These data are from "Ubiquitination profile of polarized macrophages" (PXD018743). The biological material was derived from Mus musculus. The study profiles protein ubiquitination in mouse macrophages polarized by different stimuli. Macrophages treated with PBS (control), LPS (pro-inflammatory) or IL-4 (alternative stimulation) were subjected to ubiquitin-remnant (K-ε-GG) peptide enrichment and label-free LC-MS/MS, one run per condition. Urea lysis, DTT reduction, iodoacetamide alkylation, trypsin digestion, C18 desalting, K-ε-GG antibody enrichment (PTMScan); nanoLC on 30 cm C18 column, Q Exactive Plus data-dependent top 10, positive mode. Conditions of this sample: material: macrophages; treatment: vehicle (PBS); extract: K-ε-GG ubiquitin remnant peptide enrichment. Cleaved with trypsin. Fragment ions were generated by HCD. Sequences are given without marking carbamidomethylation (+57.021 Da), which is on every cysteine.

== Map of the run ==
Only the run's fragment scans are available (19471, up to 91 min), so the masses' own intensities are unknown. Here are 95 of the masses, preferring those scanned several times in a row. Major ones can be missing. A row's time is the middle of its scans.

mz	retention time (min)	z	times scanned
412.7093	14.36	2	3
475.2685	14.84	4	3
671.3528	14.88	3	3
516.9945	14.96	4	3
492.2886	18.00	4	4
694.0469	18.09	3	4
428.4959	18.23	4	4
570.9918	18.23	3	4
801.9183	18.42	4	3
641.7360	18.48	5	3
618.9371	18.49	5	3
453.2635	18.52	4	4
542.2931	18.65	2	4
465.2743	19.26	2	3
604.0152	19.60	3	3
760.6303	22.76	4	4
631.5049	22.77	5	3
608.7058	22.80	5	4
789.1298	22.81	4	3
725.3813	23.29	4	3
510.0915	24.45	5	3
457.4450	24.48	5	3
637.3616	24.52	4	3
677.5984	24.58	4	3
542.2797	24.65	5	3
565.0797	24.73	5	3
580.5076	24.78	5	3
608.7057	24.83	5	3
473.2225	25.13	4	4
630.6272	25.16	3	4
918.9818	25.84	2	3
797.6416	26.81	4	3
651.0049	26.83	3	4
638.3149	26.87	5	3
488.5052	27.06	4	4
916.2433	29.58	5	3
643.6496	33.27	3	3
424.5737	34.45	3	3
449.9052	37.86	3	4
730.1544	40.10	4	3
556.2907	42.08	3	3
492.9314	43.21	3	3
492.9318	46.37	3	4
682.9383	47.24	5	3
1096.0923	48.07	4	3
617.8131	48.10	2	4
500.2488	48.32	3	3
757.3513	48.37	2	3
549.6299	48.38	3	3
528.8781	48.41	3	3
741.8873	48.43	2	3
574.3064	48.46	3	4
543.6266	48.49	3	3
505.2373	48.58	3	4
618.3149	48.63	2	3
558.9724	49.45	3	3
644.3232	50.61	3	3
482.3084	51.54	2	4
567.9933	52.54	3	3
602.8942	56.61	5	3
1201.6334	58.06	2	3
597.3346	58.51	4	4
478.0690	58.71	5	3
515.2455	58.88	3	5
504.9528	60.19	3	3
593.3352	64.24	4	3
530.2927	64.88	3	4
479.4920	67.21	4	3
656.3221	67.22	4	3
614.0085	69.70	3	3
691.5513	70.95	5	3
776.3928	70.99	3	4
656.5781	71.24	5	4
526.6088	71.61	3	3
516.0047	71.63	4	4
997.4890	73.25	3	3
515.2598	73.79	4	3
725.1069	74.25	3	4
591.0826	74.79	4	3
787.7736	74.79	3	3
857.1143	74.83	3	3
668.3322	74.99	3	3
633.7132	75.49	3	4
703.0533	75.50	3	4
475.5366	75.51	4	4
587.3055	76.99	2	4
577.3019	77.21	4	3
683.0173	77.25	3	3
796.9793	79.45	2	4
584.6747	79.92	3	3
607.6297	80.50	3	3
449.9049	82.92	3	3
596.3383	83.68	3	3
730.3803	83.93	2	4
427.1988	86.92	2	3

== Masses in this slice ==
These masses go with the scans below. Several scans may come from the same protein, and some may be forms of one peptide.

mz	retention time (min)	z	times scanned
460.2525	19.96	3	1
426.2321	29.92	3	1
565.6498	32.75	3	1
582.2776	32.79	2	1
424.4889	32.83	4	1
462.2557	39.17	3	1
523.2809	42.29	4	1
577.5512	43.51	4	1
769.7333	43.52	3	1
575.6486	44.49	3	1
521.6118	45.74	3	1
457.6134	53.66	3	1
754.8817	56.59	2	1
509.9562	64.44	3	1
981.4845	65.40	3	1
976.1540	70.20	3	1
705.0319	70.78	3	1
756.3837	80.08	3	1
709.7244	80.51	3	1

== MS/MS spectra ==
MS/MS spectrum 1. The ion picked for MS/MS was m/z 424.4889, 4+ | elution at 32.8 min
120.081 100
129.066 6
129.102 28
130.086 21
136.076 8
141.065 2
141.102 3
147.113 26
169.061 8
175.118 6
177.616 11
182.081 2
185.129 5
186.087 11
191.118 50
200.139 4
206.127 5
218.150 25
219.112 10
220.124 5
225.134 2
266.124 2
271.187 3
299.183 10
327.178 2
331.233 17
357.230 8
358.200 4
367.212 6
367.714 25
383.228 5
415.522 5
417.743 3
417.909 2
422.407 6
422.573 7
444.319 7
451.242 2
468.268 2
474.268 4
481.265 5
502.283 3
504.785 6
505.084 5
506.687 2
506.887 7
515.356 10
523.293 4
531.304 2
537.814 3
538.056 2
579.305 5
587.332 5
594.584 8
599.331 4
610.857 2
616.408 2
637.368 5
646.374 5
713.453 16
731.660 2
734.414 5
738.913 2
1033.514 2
Sequence: AFGQAK(gg)HQPTAIIAK
Probability: 99%
From: Transketolase (Tkt, P40142)
Peak identities:
120.081	imm(F)
129.102	y1-H2O
130.086	y1-NH3
147.113	y1
185.129	int(AI)
186.087	int(GQ)
191.118	a2
200.139	y2-H2O
218.150	y2
219.112	b2
266.124	int(HQ)
331.233	y3
357.230	y7++
383.228	int(PTAI)
444.319	y4
451.242	int(AK(gg)H)
515.356	y5
610.857	y10++
616.408	y6
637.368	y11-H2O++
646.374	y11++
713.453	y7
738.913	y13++

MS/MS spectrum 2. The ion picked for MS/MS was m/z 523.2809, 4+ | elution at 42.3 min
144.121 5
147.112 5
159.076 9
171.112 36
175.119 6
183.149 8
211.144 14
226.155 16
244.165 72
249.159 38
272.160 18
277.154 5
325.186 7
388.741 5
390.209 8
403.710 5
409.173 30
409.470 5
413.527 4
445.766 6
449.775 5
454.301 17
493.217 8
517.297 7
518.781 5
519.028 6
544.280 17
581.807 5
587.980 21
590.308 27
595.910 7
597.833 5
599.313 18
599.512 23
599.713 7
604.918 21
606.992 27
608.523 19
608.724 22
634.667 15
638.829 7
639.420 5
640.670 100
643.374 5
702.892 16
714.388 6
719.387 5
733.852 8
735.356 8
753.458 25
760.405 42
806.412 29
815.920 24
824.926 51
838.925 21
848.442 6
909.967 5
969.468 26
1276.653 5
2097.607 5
Sequence: GITGIEDK(gg)EAWHGKPLPK
Probability: 95%
From: Transketolase (Tkt, P40142)
Peak identities:
147.112	y1
159.076	int(TG)
171.112	b2
183.149	int(PL-CO)
211.144	int(PL)
226.155	y2-H2O
244.165	y2
272.160	b3
388.741	y7++
454.301	y4
517.297	y9++
518.781	precursor-H2O++++
519.028	precursor-NH3++++
587.980	y14+++
606.992	y15+++
639.420	y6
640.670	y16+++
702.892	y11++
760.405	y12++
815.920	y13-H2O++
824.926	y13++
909.967	y15++

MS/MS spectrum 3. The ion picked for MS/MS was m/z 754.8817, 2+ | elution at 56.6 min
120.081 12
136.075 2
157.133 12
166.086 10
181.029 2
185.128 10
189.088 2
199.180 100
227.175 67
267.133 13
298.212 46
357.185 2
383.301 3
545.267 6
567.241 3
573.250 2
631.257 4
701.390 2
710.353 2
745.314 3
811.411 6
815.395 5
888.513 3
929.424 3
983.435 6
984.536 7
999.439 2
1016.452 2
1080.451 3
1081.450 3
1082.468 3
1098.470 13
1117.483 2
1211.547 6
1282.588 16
Sequence: IIALDGDTK(gg)NSTF
Probability: 99%
From: Transketolase (Tkt, P40142)
Peak identities:
120.081	imm(F)
157.133	int(IA-CO)
166.086	y1
185.128	int(IA)
189.088	int(ST)
199.180	a2
227.175	b2
267.133	y2
298.212	b3
357.185	int(K(gg)N)
545.267	int(TK(gg)NS)
710.353	y5
983.435	y8
1080.451	y9-H2O
1081.450	y9-NH3
1098.470	y9
1211.547	y10
1282.588	y11

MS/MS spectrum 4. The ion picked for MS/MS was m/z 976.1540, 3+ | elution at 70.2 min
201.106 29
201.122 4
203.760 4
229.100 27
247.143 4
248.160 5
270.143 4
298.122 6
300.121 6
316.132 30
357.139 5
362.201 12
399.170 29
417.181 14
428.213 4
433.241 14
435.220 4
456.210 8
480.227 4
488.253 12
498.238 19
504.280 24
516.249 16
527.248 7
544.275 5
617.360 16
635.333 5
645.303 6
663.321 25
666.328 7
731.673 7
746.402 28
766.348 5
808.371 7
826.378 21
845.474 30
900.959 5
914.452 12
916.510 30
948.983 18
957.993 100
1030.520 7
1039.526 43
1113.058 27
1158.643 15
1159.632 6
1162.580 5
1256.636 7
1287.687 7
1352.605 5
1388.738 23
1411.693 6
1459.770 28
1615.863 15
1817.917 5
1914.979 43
Sequence: SVPMSTVFYPSDGVATEK(gg)AVELAANTK
Probability: 95%
From: Transketolase (Tkt, P40142)
Peak identities:
201.106	int(PM-CO)
201.122	int(TV)
229.100	int(PM)
247.143	int(VF)
248.160	y2
298.122	int(PMS-H2O)
300.121	int(PSD)
316.132	int(PMS)
357.139	int(PSDG)
362.201	y3
417.181	int(PMST)
433.241	y4
435.220	int(STVF)
456.210	int(PSDGV)
504.280	y5
516.249	int(PMSTV)
527.248	int(PSDGVA)
544.275	int(ATEK(gg))
617.360	y6
635.333	y11-H2O++
663.321	int(PMSTVF)
746.402	y7
845.474	y8
900.959	y17-NH3++
916.510	y9
948.983	y18-H2O++
957.993	y18++
1030.520	y19-H2O++
1039.526	y19++
1113.058	y20++
1158.643	y10
1162.580	y21++
1256.636	y23++
1287.687	y11
1388.738	y12
1411.693	y26-NH3++
1459.770	y13
1615.863	y15
1817.917	y17
1914.979	y18

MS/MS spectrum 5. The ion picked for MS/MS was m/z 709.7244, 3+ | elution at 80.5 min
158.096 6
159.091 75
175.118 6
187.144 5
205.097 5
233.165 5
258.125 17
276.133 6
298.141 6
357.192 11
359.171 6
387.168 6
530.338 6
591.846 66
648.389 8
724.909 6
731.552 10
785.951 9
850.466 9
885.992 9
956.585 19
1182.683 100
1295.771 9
Sequence: AVWAEAGFLPEAELLNLRK
Probability: 90%
From: Transketolase (Tkt, P40142)
Peak identities:
159.091	imm(W)
205.097	int(GF)
258.125	int(WA)
276.133	int(AGF)
298.141	int(PEA)
357.192	b3
387.168	int(WAE)
530.338	y4
591.846	y10++
648.389	y11++
785.951	y14++
850.466	y15++
885.992	y16++
956.585	y8
1182.683	y10
1295.771	y11

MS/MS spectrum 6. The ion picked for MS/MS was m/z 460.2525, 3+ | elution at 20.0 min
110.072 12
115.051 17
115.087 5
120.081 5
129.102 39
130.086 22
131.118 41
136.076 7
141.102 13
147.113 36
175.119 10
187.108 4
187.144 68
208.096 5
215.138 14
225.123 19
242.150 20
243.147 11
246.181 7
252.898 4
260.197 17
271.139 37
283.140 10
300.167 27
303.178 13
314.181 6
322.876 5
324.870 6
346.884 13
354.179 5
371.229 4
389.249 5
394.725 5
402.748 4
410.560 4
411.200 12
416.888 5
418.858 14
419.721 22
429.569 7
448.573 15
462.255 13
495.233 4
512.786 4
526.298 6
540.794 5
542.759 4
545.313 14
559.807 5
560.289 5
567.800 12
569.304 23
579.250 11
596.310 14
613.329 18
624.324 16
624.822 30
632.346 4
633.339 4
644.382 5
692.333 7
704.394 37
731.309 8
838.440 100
Sequence: LQGK(gg)PQSHELK
Probability: 99%
From: NudC domain-containing protein 3 (Nudcd3, Q8R1N4)
Peak identities:
110.072	imm(H)
129.102	y1-H2O
130.086	y1-NH3
147.113	y1
225.123	b2-NH3
242.150	b2
260.197	y2
371.229	y3-H2O
419.721	y7++
526.298	y4
540.794	y8++
569.304	y9++
579.250	int(PQSHE)
596.310	y5-NH3
613.329	y5
624.324	y10-H2O++
624.822	y10-NH3++
633.339	y10++
692.333	int(PQSHEL)
838.440	y7

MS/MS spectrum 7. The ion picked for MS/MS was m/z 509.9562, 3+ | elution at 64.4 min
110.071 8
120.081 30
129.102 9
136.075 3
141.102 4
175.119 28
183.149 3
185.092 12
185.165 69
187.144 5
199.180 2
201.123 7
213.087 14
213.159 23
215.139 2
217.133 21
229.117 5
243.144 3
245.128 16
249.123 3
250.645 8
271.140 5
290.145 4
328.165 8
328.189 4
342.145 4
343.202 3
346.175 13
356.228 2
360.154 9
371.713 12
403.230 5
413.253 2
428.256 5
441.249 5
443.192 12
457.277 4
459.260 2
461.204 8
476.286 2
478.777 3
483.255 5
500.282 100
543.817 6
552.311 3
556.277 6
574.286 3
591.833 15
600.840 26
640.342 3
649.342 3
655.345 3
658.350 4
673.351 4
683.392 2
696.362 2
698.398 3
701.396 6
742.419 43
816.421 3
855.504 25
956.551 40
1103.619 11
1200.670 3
Sequence: VLDPFTIK(gg)PLDR
Probability: 99%
From: Transketolase (Tkt, P40142)
Peak identities:
120.081	imm(F)
175.119	y1
185.092	int(DP-CO)
185.165	a2
187.144	int(TI-CO)
201.123	int(LD-CO)
213.087	int(DP)
213.159	b2
215.139	int(TI)
217.133	int(PF-CO)
229.117	int(LD)
245.128	int(PF)
249.123	int(FT)
250.645	y4++
290.145	y2
328.165	int(PFT-H2O)
328.189	b3
346.175	int(PFT)
356.228	int(IK(gg))
360.154	int(DPF)
371.713	y5++
403.230	y3
428.256	y6++
457.277	int(TIK(gg))
459.260	int(PFTI)
461.204	int(DPFT)
478.777	y7++
483.255	y4-NH3
500.282	y4
552.311	y8++
591.833	y9-H2O++
600.840	y9++
649.342	y10-H2O++
655.345	b6-H2O
658.350	y10++
673.351	b6
701.396	int(PFTIK(gg))
742.419	y5
855.504	y6
956.551	y7
1103.619	y8
1200.670	y9

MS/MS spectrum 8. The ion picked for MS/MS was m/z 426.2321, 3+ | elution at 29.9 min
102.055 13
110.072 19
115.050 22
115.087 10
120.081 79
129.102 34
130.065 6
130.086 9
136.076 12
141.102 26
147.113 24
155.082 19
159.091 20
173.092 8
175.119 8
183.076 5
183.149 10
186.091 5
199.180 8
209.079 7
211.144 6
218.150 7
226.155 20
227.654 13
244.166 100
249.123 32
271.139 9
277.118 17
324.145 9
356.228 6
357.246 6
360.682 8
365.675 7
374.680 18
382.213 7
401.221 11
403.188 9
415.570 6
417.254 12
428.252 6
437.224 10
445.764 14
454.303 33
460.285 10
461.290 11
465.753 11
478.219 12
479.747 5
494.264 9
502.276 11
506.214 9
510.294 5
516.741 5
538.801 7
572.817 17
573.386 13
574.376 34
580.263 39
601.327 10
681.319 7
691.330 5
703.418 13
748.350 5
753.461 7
Against scan 2, this peptide measures about 813.42 Da lighter. Shared peaks include scan 2's y1, y2 and y4.
Sequence: EAWHGK(gg)PLPK
Probability: 99%
From: Transketolase (Tkt, P40142)
Peak identities:
102.055	a1
110.072	imm(H)
129.102	y1-H2O
130.086	y1-NH3
147.113	y1
159.091	imm(W)
173.092	a2
183.076	b2-H2O
226.155	y2-H2O
227.654	y4++
244.166	y2
357.246	y3
403.188	b6-H2O++
437.224	int(HGK(gg))
445.764	y7++
454.303	y4
506.214	b4-H2O
538.801	y8++
753.461	y6

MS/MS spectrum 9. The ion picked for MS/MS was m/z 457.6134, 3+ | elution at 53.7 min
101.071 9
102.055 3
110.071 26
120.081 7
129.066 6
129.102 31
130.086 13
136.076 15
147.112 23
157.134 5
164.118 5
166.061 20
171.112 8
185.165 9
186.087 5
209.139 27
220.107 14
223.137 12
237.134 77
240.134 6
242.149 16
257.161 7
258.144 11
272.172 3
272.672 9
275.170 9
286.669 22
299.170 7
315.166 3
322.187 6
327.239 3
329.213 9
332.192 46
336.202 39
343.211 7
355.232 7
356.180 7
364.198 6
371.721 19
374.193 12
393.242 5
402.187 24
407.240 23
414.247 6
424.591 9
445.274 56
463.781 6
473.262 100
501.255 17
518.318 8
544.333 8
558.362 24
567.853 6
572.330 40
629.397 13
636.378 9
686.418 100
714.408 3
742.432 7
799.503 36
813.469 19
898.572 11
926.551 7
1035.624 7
Sequence: VHVHVLGALLGQK
Probability: 99%
From: Superkiller complex protein 3 (Skic3, F8VPK0)
Peak identities:
101.071	imm(Q)
110.071	imm(H)
129.066	int(GA)
129.102	y1-H2O
130.086	y1-NH3
147.112	y1
171.112	int(LG)
186.087	int(GQ)
209.139	a2
237.134	b2
242.149	int(LGA)
257.161	y2-H2O
258.144	y2-NH3
275.170	y2
286.669	b5++
299.170	int(LGQ)
315.166	y3-NH3
332.192	y3
336.202	b3
343.211	b6++
355.232	int(LGAL)
371.721	b7++
374.193	int(HVH)
407.240	b8++
424.591	y12+++
445.274	y4
463.781	b9++
473.262	b4
518.318	y10++
544.333	a5
558.362	y5
567.853	y11++
572.330	b5
629.397	y6
636.378	y12++
686.418	y7
742.432	b7
799.503	y8
813.469	b8
898.572	y9
926.551	b9
1035.624	y10

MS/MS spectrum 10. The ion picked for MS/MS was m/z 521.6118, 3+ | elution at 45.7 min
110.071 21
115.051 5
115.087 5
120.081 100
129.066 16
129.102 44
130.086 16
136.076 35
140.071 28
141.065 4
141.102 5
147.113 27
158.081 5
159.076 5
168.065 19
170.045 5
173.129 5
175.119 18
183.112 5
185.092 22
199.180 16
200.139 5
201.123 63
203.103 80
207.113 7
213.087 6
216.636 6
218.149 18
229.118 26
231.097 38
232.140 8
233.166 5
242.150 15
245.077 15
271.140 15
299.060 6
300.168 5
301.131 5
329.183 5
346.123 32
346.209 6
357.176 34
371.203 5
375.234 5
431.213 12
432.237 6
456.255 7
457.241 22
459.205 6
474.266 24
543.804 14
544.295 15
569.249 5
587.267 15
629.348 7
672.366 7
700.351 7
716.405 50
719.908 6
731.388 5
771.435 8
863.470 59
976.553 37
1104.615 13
Sequence: TEDIQLFK(gg)QQAK
Probability: 99%
From: Uncharacterized protein C3orf38 homolog (Q3TTL0)
Peak identities:
120.081	imm(F)
129.102	y1-H2O
130.086	y1-NH3
147.113	y1
200.139	y2-H2O
201.123	y2-NH3
203.103	a2
213.087	b2-H2O
218.149	y2
229.118	int(DI)
231.097	b2
242.150	int(IQ)
245.077	int(ED)
329.183	y3-NH3
346.123	b3
346.209	y3
357.176	int(DIQ)
371.203	int(K(gg)Q)
431.213	a4
432.237	y6++
456.255	y4-H2O
457.241	y4-NH3
459.205	b4
474.266	y4
544.295	y8-NH3++
587.267	b5
700.351	b6
716.405	y5
731.388	y11++
863.470	y6
976.553	y7
1104.615	y8

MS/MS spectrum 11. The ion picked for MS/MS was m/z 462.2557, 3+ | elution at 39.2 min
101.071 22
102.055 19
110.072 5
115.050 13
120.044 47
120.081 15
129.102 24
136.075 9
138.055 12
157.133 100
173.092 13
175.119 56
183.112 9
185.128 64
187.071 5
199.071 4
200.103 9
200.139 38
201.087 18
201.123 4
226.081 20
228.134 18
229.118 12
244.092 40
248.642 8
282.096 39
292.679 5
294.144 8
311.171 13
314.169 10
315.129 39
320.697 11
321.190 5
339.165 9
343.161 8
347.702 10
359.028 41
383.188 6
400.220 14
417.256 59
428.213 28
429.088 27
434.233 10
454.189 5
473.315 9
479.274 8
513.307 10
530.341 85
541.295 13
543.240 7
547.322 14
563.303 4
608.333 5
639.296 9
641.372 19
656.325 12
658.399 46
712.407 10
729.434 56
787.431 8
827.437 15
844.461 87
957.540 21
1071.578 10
Sequence: LAENIDAQLK(gg)R
Probability: 99%
From: Nuclear pore glycoprotein p62 (Nup62, Q63850)
Peak identities:
101.071	imm(Q)
102.055	imm(E)
157.133	a2
173.092	int(AE-CO)
175.119	y1
185.128	b2
187.071	int(DA)
200.103	int(AQ)
200.139	int(NI-CO)
201.087	int(AE)
201.123	int(ID-CO)
226.081	int(EN-H2O)
228.134	int(NI)
229.118	int(ID)
244.092	int(EN)
314.169	b3
315.129	int(AEN)
321.190	y4-NH3++
343.161	int(NID)
400.220	a4
417.256	y2
428.213	b4
479.274	y7++
513.307	y3-NH3
530.341	y3
541.295	b5
639.296	b6-NH3
641.372	y4-NH3
656.325	b6
658.399	y4
712.407	y5-NH3
729.434	y5
827.437	y6-NH3
844.461	y6
957.540	y7
1071.578	y8

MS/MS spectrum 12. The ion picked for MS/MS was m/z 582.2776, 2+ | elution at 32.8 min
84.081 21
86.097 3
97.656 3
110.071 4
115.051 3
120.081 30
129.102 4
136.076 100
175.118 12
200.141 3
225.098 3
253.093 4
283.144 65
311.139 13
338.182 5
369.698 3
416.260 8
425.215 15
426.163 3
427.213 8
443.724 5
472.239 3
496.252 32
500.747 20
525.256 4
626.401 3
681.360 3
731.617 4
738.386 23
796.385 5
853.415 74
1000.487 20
Sequence: YFDK(gg)ASYR
Probability: 99%
From: Transketolase (Tkt, P40142) (or a close relative)
Peak identities:
120.081	imm(F)
136.076	imm(Y)
175.118	y1
283.144	a2
311.139	b2
338.182	y2
369.698	y5++
425.215	y3
426.163	b3
427.213	y6++
496.252	y4
500.747	y7++
738.386	y5
853.415	y6
1000.487	y7

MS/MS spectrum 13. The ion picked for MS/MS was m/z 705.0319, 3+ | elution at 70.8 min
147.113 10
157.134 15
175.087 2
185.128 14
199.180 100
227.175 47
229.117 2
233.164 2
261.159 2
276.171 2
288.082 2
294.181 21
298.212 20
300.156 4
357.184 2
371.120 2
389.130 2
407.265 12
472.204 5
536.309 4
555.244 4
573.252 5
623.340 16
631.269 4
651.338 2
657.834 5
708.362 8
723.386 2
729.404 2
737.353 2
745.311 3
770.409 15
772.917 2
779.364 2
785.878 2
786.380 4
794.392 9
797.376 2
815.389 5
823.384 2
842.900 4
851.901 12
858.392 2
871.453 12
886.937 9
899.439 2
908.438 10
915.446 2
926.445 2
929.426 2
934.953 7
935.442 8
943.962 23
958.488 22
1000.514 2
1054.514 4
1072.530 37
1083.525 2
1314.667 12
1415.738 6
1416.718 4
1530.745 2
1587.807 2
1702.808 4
Against scan 3, the neutral mass is about 604.33 Da heavier. Shared peaks include scan 3's b2 and b3. Shifted by that mass: that scan's y1 to 770.409 (y6 here), y2 to 871.453 (y7 here), y5 to 1314.667 (y10 here), y9 to 1702.808 (y14 here).
Sequence: IIALDGDTK(gg)NSTFSELFK
Probability: 99%
From: Transketolase (Tkt, P40142)
Peak identities:
147.113	y1
157.134	int(IA-CO)
185.128	int(IA)
199.180	a2
227.175	b2
229.117	int(LD)
233.164	int(LF-CO)
261.159	int(LF)
276.171	y2-H2O
288.082	int(DGD)
294.181	y2
298.212	b3
300.156	int(ALD)
389.130	int(DGDT)
407.265	y3
536.309	y4
623.340	y5
657.834	y10++
708.362	y11++
770.409	y6
785.878	y13-NH3++
794.392	y13++
842.900	y14-H2O++
851.901	y14++
871.453	y7
899.439	y15-H2O++
908.438	y15++
934.953	y16-H2O++
935.442	y16-NH3++
943.962	y16++
958.488	y8
1054.514	y9-H2O
1072.530	y9
1314.667	y10
1530.745	y12
1702.808	y14

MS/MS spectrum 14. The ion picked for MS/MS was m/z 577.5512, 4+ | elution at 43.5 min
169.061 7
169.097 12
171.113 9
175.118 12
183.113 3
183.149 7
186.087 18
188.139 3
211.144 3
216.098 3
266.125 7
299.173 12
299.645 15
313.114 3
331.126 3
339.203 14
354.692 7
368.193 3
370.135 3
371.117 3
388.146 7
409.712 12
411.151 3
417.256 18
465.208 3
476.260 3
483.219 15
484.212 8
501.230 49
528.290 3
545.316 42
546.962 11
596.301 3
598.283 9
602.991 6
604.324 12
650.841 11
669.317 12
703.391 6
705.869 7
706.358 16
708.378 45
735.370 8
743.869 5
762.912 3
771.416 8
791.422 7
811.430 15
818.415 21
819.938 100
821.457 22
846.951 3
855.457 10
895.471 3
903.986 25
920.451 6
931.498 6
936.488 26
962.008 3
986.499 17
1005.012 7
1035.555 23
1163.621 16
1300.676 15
Sequence: LGQSDPAPLQHQVDIYQK(gg)R
Probability: 99%
From: Transketolase (Tkt, P40142)
Peak identities:
169.097	int(PA)
171.113	b2
175.118	y1
183.149	int(PL-CO)
186.087	int(GQ)
211.144	int(PL)
216.098	int(QS)
266.125	int(QH)
299.173	b3
313.114	int(QSD-H2O)
331.126	int(QSD)
339.203	int(PLQ)
354.692	y4++
368.193	b4-H2O
388.146	int(GQSD)
417.256	y2
476.260	int(PLQH)
483.219	b5-H2O
501.230	b5
528.290	y3-NH3
545.316	y3
546.962	y12+++
598.283	b6
602.991	y14+++
604.324	int(PLQHQ)
650.841	y9++
669.317	b7
703.391	int(PLQHQV)
705.869	y10-H2O++
706.358	y10-NH3++
708.378	y4
743.869	b14++
771.416	y11++
811.430	y12-NH3++
819.938	y12++
821.457	y5
846.951	y13-NH3++
855.457	y13++
895.471	y14-NH3++
903.986	y14++
936.488	y6
1005.012	y16++
1035.555	y7
1163.621	y8
1300.676	y9

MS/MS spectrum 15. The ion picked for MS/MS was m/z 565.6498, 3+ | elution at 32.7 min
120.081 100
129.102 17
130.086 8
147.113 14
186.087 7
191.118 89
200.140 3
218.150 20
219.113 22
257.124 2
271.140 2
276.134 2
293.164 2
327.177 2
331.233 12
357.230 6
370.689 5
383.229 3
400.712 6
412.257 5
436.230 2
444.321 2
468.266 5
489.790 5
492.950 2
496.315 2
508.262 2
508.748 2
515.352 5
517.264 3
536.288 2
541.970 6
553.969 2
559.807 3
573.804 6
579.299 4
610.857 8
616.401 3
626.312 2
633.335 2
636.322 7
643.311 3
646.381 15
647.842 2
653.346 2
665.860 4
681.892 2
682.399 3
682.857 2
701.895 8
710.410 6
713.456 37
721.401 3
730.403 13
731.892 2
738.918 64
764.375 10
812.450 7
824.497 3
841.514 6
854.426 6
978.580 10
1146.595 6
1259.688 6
The same neutral mass as scan 1, in a different charge state and at about the same time. Shared peaks include scan 1's y4, y5, y6, y7, y7++, y10++, y11++ and y13++.
Sequence: AFGQAK(gg)HQPTAIIAK
Probability: 99%
From: Transketolase (Tkt, P40142)
Peak identities:
120.081	imm(F)
129.102	y1-H2O
130.086	y1-NH3
147.113	y1
186.087	int(GQ)
191.118	a2
200.140	y2-H2O
218.150	y2
219.113	b2
257.124	int(GQA)
276.134	b3
331.233	y3
357.230	y7++
383.229	int(PTAI)
412.257	y8-H2O++
444.321	y4
489.790	y9++
492.950	y13+++
496.315	int(PTAII)
508.262	int(K(gg)HQ)
515.352	y5
541.970	y14+++
579.299	int(QAK(gg)H)
610.857	y10++
616.401	y6
626.312	b11++
646.381	y11++
682.857	b12++
701.895	y12-NH3++
710.410	y12++
713.456	y7
738.918	y13++
812.450	y14++
841.514	y8
854.426	b7
978.580	y9

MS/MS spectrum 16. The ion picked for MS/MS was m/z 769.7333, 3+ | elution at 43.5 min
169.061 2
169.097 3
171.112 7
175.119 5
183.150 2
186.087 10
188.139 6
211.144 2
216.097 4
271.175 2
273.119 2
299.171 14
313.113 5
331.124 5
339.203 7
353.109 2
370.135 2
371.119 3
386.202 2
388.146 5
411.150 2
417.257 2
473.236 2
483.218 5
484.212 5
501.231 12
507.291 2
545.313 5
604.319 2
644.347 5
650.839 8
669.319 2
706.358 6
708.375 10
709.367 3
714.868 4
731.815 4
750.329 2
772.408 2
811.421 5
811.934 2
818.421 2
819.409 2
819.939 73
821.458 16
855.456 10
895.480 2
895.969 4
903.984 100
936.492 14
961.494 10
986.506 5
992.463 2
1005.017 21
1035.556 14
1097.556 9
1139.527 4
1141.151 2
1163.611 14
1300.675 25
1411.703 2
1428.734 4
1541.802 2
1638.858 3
The same neutral mass as scan 14, at another charge and at about the same time. Recurring here: that scan's y7, y8, y9, y9++, y12++, y13++, y14++ and y16++.
Sequence: LGQSDPAPLQHQVDIYQK(gg)R
Probability: 99%
From: Transketolase (Tkt, P40142)
Peak identities:
169.097	int(PA)
171.112	b2
175.119	y1
183.150	int(PL-CO)
186.087	int(GQ)
211.144	int(PL)
216.097	int(QS)
271.175	a3
273.119	int(GQS)
299.171	b3
313.113	int(QSD-H2O)
331.124	int(QSD)
339.203	int(PLQ)
386.202	b4
388.146	int(GQSD)
417.257	y2
473.236	a5
483.218	b5-H2O
501.231	b5
507.291	int(PAPLQ)
545.313	y3
604.319	int(PLQHQ)
644.347	int(PAPLQH)
650.839	y9++
669.319	b7
706.358	y10-NH3++
708.375	y4
714.868	y10++
811.421	y12-NH3++
819.939	y12++
821.458	y5
855.456	y13++
895.480	y14-NH3++
903.984	y14++
936.492	y6
961.494	y15++
1005.017	y16++
1035.556	y7
1097.556	y18++
1163.611	y8
1300.675	y9
1411.703	y10-NH3
1428.734	y10
1541.802	y11
1638.858	y12

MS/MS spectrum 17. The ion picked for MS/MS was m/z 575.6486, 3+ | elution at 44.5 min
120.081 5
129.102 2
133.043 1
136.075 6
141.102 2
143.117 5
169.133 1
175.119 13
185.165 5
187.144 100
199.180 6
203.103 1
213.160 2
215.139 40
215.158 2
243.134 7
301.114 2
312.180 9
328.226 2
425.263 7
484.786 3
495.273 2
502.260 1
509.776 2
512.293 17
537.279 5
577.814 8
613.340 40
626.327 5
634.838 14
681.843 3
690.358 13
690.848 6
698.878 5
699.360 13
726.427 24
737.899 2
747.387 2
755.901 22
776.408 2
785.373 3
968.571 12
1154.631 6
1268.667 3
Sequence: TLIENGEK(gg)ITSLHR
Probability: 99%
From: Nuclear pore glycoprotein p62 (Nup62, Q63850)
Peak identities:
175.119	y1
187.144	a2
215.139	b2
243.134	int(IE)
301.114	int(ENG)
312.180	y2
328.226	b3
425.263	y3
484.786	y7++
495.273	y4-NH3
512.293	y4
577.814	y9++
613.340	y5
626.327	y10-NH3++
634.838	y10++
690.358	y11-H2O++
690.848	y11-NH3++
698.878	b12-NH3++
699.360	y11++
726.427	y6
747.387	y12-NH3++
755.901	y12++
968.571	y7
1154.631	y9
1268.667	y10

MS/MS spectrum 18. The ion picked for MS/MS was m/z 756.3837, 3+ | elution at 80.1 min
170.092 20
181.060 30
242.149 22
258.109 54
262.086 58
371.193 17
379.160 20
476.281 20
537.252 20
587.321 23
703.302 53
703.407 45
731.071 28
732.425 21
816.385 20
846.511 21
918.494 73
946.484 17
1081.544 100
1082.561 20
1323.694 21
Sequence: NM(ox)AEQIIQEIYSQVQSK(gg)K
Probability: 90%
From: Transketolase (Tkt, P40142)
Peak identities:
242.149	int(QI)
258.109	int(EQ)
262.086	b2
371.193	int(EQI)
379.160	int(YSQ)
476.281	y3
587.321	y4-NH3
703.302	b6
703.407	y5
816.385	b7
918.494	y7
1081.544	y8
1323.694	y10

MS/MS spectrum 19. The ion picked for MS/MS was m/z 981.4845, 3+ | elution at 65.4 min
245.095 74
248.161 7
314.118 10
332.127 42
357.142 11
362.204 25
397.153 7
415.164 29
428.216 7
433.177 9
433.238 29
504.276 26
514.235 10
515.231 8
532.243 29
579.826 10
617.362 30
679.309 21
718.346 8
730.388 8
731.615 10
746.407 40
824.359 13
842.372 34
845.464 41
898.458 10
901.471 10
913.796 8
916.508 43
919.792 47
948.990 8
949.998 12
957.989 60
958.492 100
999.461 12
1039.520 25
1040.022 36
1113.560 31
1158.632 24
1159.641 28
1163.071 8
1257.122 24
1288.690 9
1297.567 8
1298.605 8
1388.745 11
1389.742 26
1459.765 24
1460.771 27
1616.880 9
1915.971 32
Compared with scan 4, this peptide measures about 15.99 Da heavier. The peaks in common include scan 4's y7, y8, y9, y10, y12, y13, y18++ and y19++.
Sequence: SVPM(ox)STVFYPSDGVATEK(gg)AVELAANTK
Probability: 98%
From: Transketolase (Tkt, P40142)
Peak identities:
248.161	y2
314.118	int(PM(ox)S-H2O)
332.127	int(PM(ox)S)
357.142	int(PSDG)
362.204	y3
433.177	int(PM(ox)ST)
433.238	y4
504.276	y5
532.243	int(PM(ox)STV)
579.826	y10++
617.362	y6
679.309	int(PM(ox)STVF)
718.346	b7
730.388	y13++
746.407	y7
845.464	y8
916.508	y9
948.990	y18-H2O++
957.989	y18++
958.492	y18++ isotope
1039.520	y19++
1040.022	y19++ isotope
1158.632	y10
1159.641	y10 isotope
1388.745	y12
1459.765	y13
1460.771	y13 isotope

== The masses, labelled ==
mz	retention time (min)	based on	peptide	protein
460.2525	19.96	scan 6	LQGK(gg)PQSHELK	Nudcd3
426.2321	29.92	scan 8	EAWHGK(gg)PLPK	Tkt
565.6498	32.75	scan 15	AFGQAK(gg)HQPTAIIAK	Tkt
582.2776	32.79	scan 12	YFDK(gg)ASYR	Tkt (or a close relative)
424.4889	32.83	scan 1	AFGQAK(gg)HQPTAIIAK	Tkt
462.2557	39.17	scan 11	LAENIDAQLK(gg)R	Nup62
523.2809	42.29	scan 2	GITGIEDK(gg)EAWHGKPLPK	Tkt
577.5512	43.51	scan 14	LGQSDPAPLQHQVDIYQK(gg)R	Tkt
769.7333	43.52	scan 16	LGQSDPAPLQHQVDIYQK(gg)R	Tkt
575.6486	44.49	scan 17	TLIENGEK(gg)ITSLHR	Nup62
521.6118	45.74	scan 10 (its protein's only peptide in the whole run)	TEDIQLFK(gg)QQAK	Uncharacterized protein C3orf38 homolog (Q3TTL0) (rests on one peptide)
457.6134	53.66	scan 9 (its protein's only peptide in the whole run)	VHVHVLGALLGQK	Skic3 (rests on one peptide)
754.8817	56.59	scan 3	IIALDGDTK(gg)NSTF	Tkt
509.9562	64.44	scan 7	VLDPFTIK(gg)PLDR	Tkt
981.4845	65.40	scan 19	SVPM(ox)STVFYPSDGVATEK(gg)AVELAANTK	Tkt
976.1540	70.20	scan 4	SVPMSTVFYPSDGVATEK(gg)AVELAANTK	Tkt
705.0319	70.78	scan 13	IIALDGDTK(gg)NSTFSELFK	Tkt
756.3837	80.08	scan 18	NM(ox)AEQIIQEIYSQVQSK(gg)K	Tkt
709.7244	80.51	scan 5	AVWAEAGFLPEAELLNLRK	Tkt

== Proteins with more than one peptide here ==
- Scans 1, 2, 3, 4, 5, 7, 8, 12, 13, 14, 15, 16, 18 and 19: 11 peptides of Transketolase (Tkt, P40142). These scans cover residues 84-102, 141-148, 187-205, 227-241, 247-282, 335-352, 439-465 and 531-542 of its 623 residues. 1 of the peptides could also come from a close relative.
- Scans 11 and 17: 2 peptides of Nuclear pore glycoprotein p62 (Nup62, Q63850). These scans cover residues 368-381 and 440-450 of its 526 residues.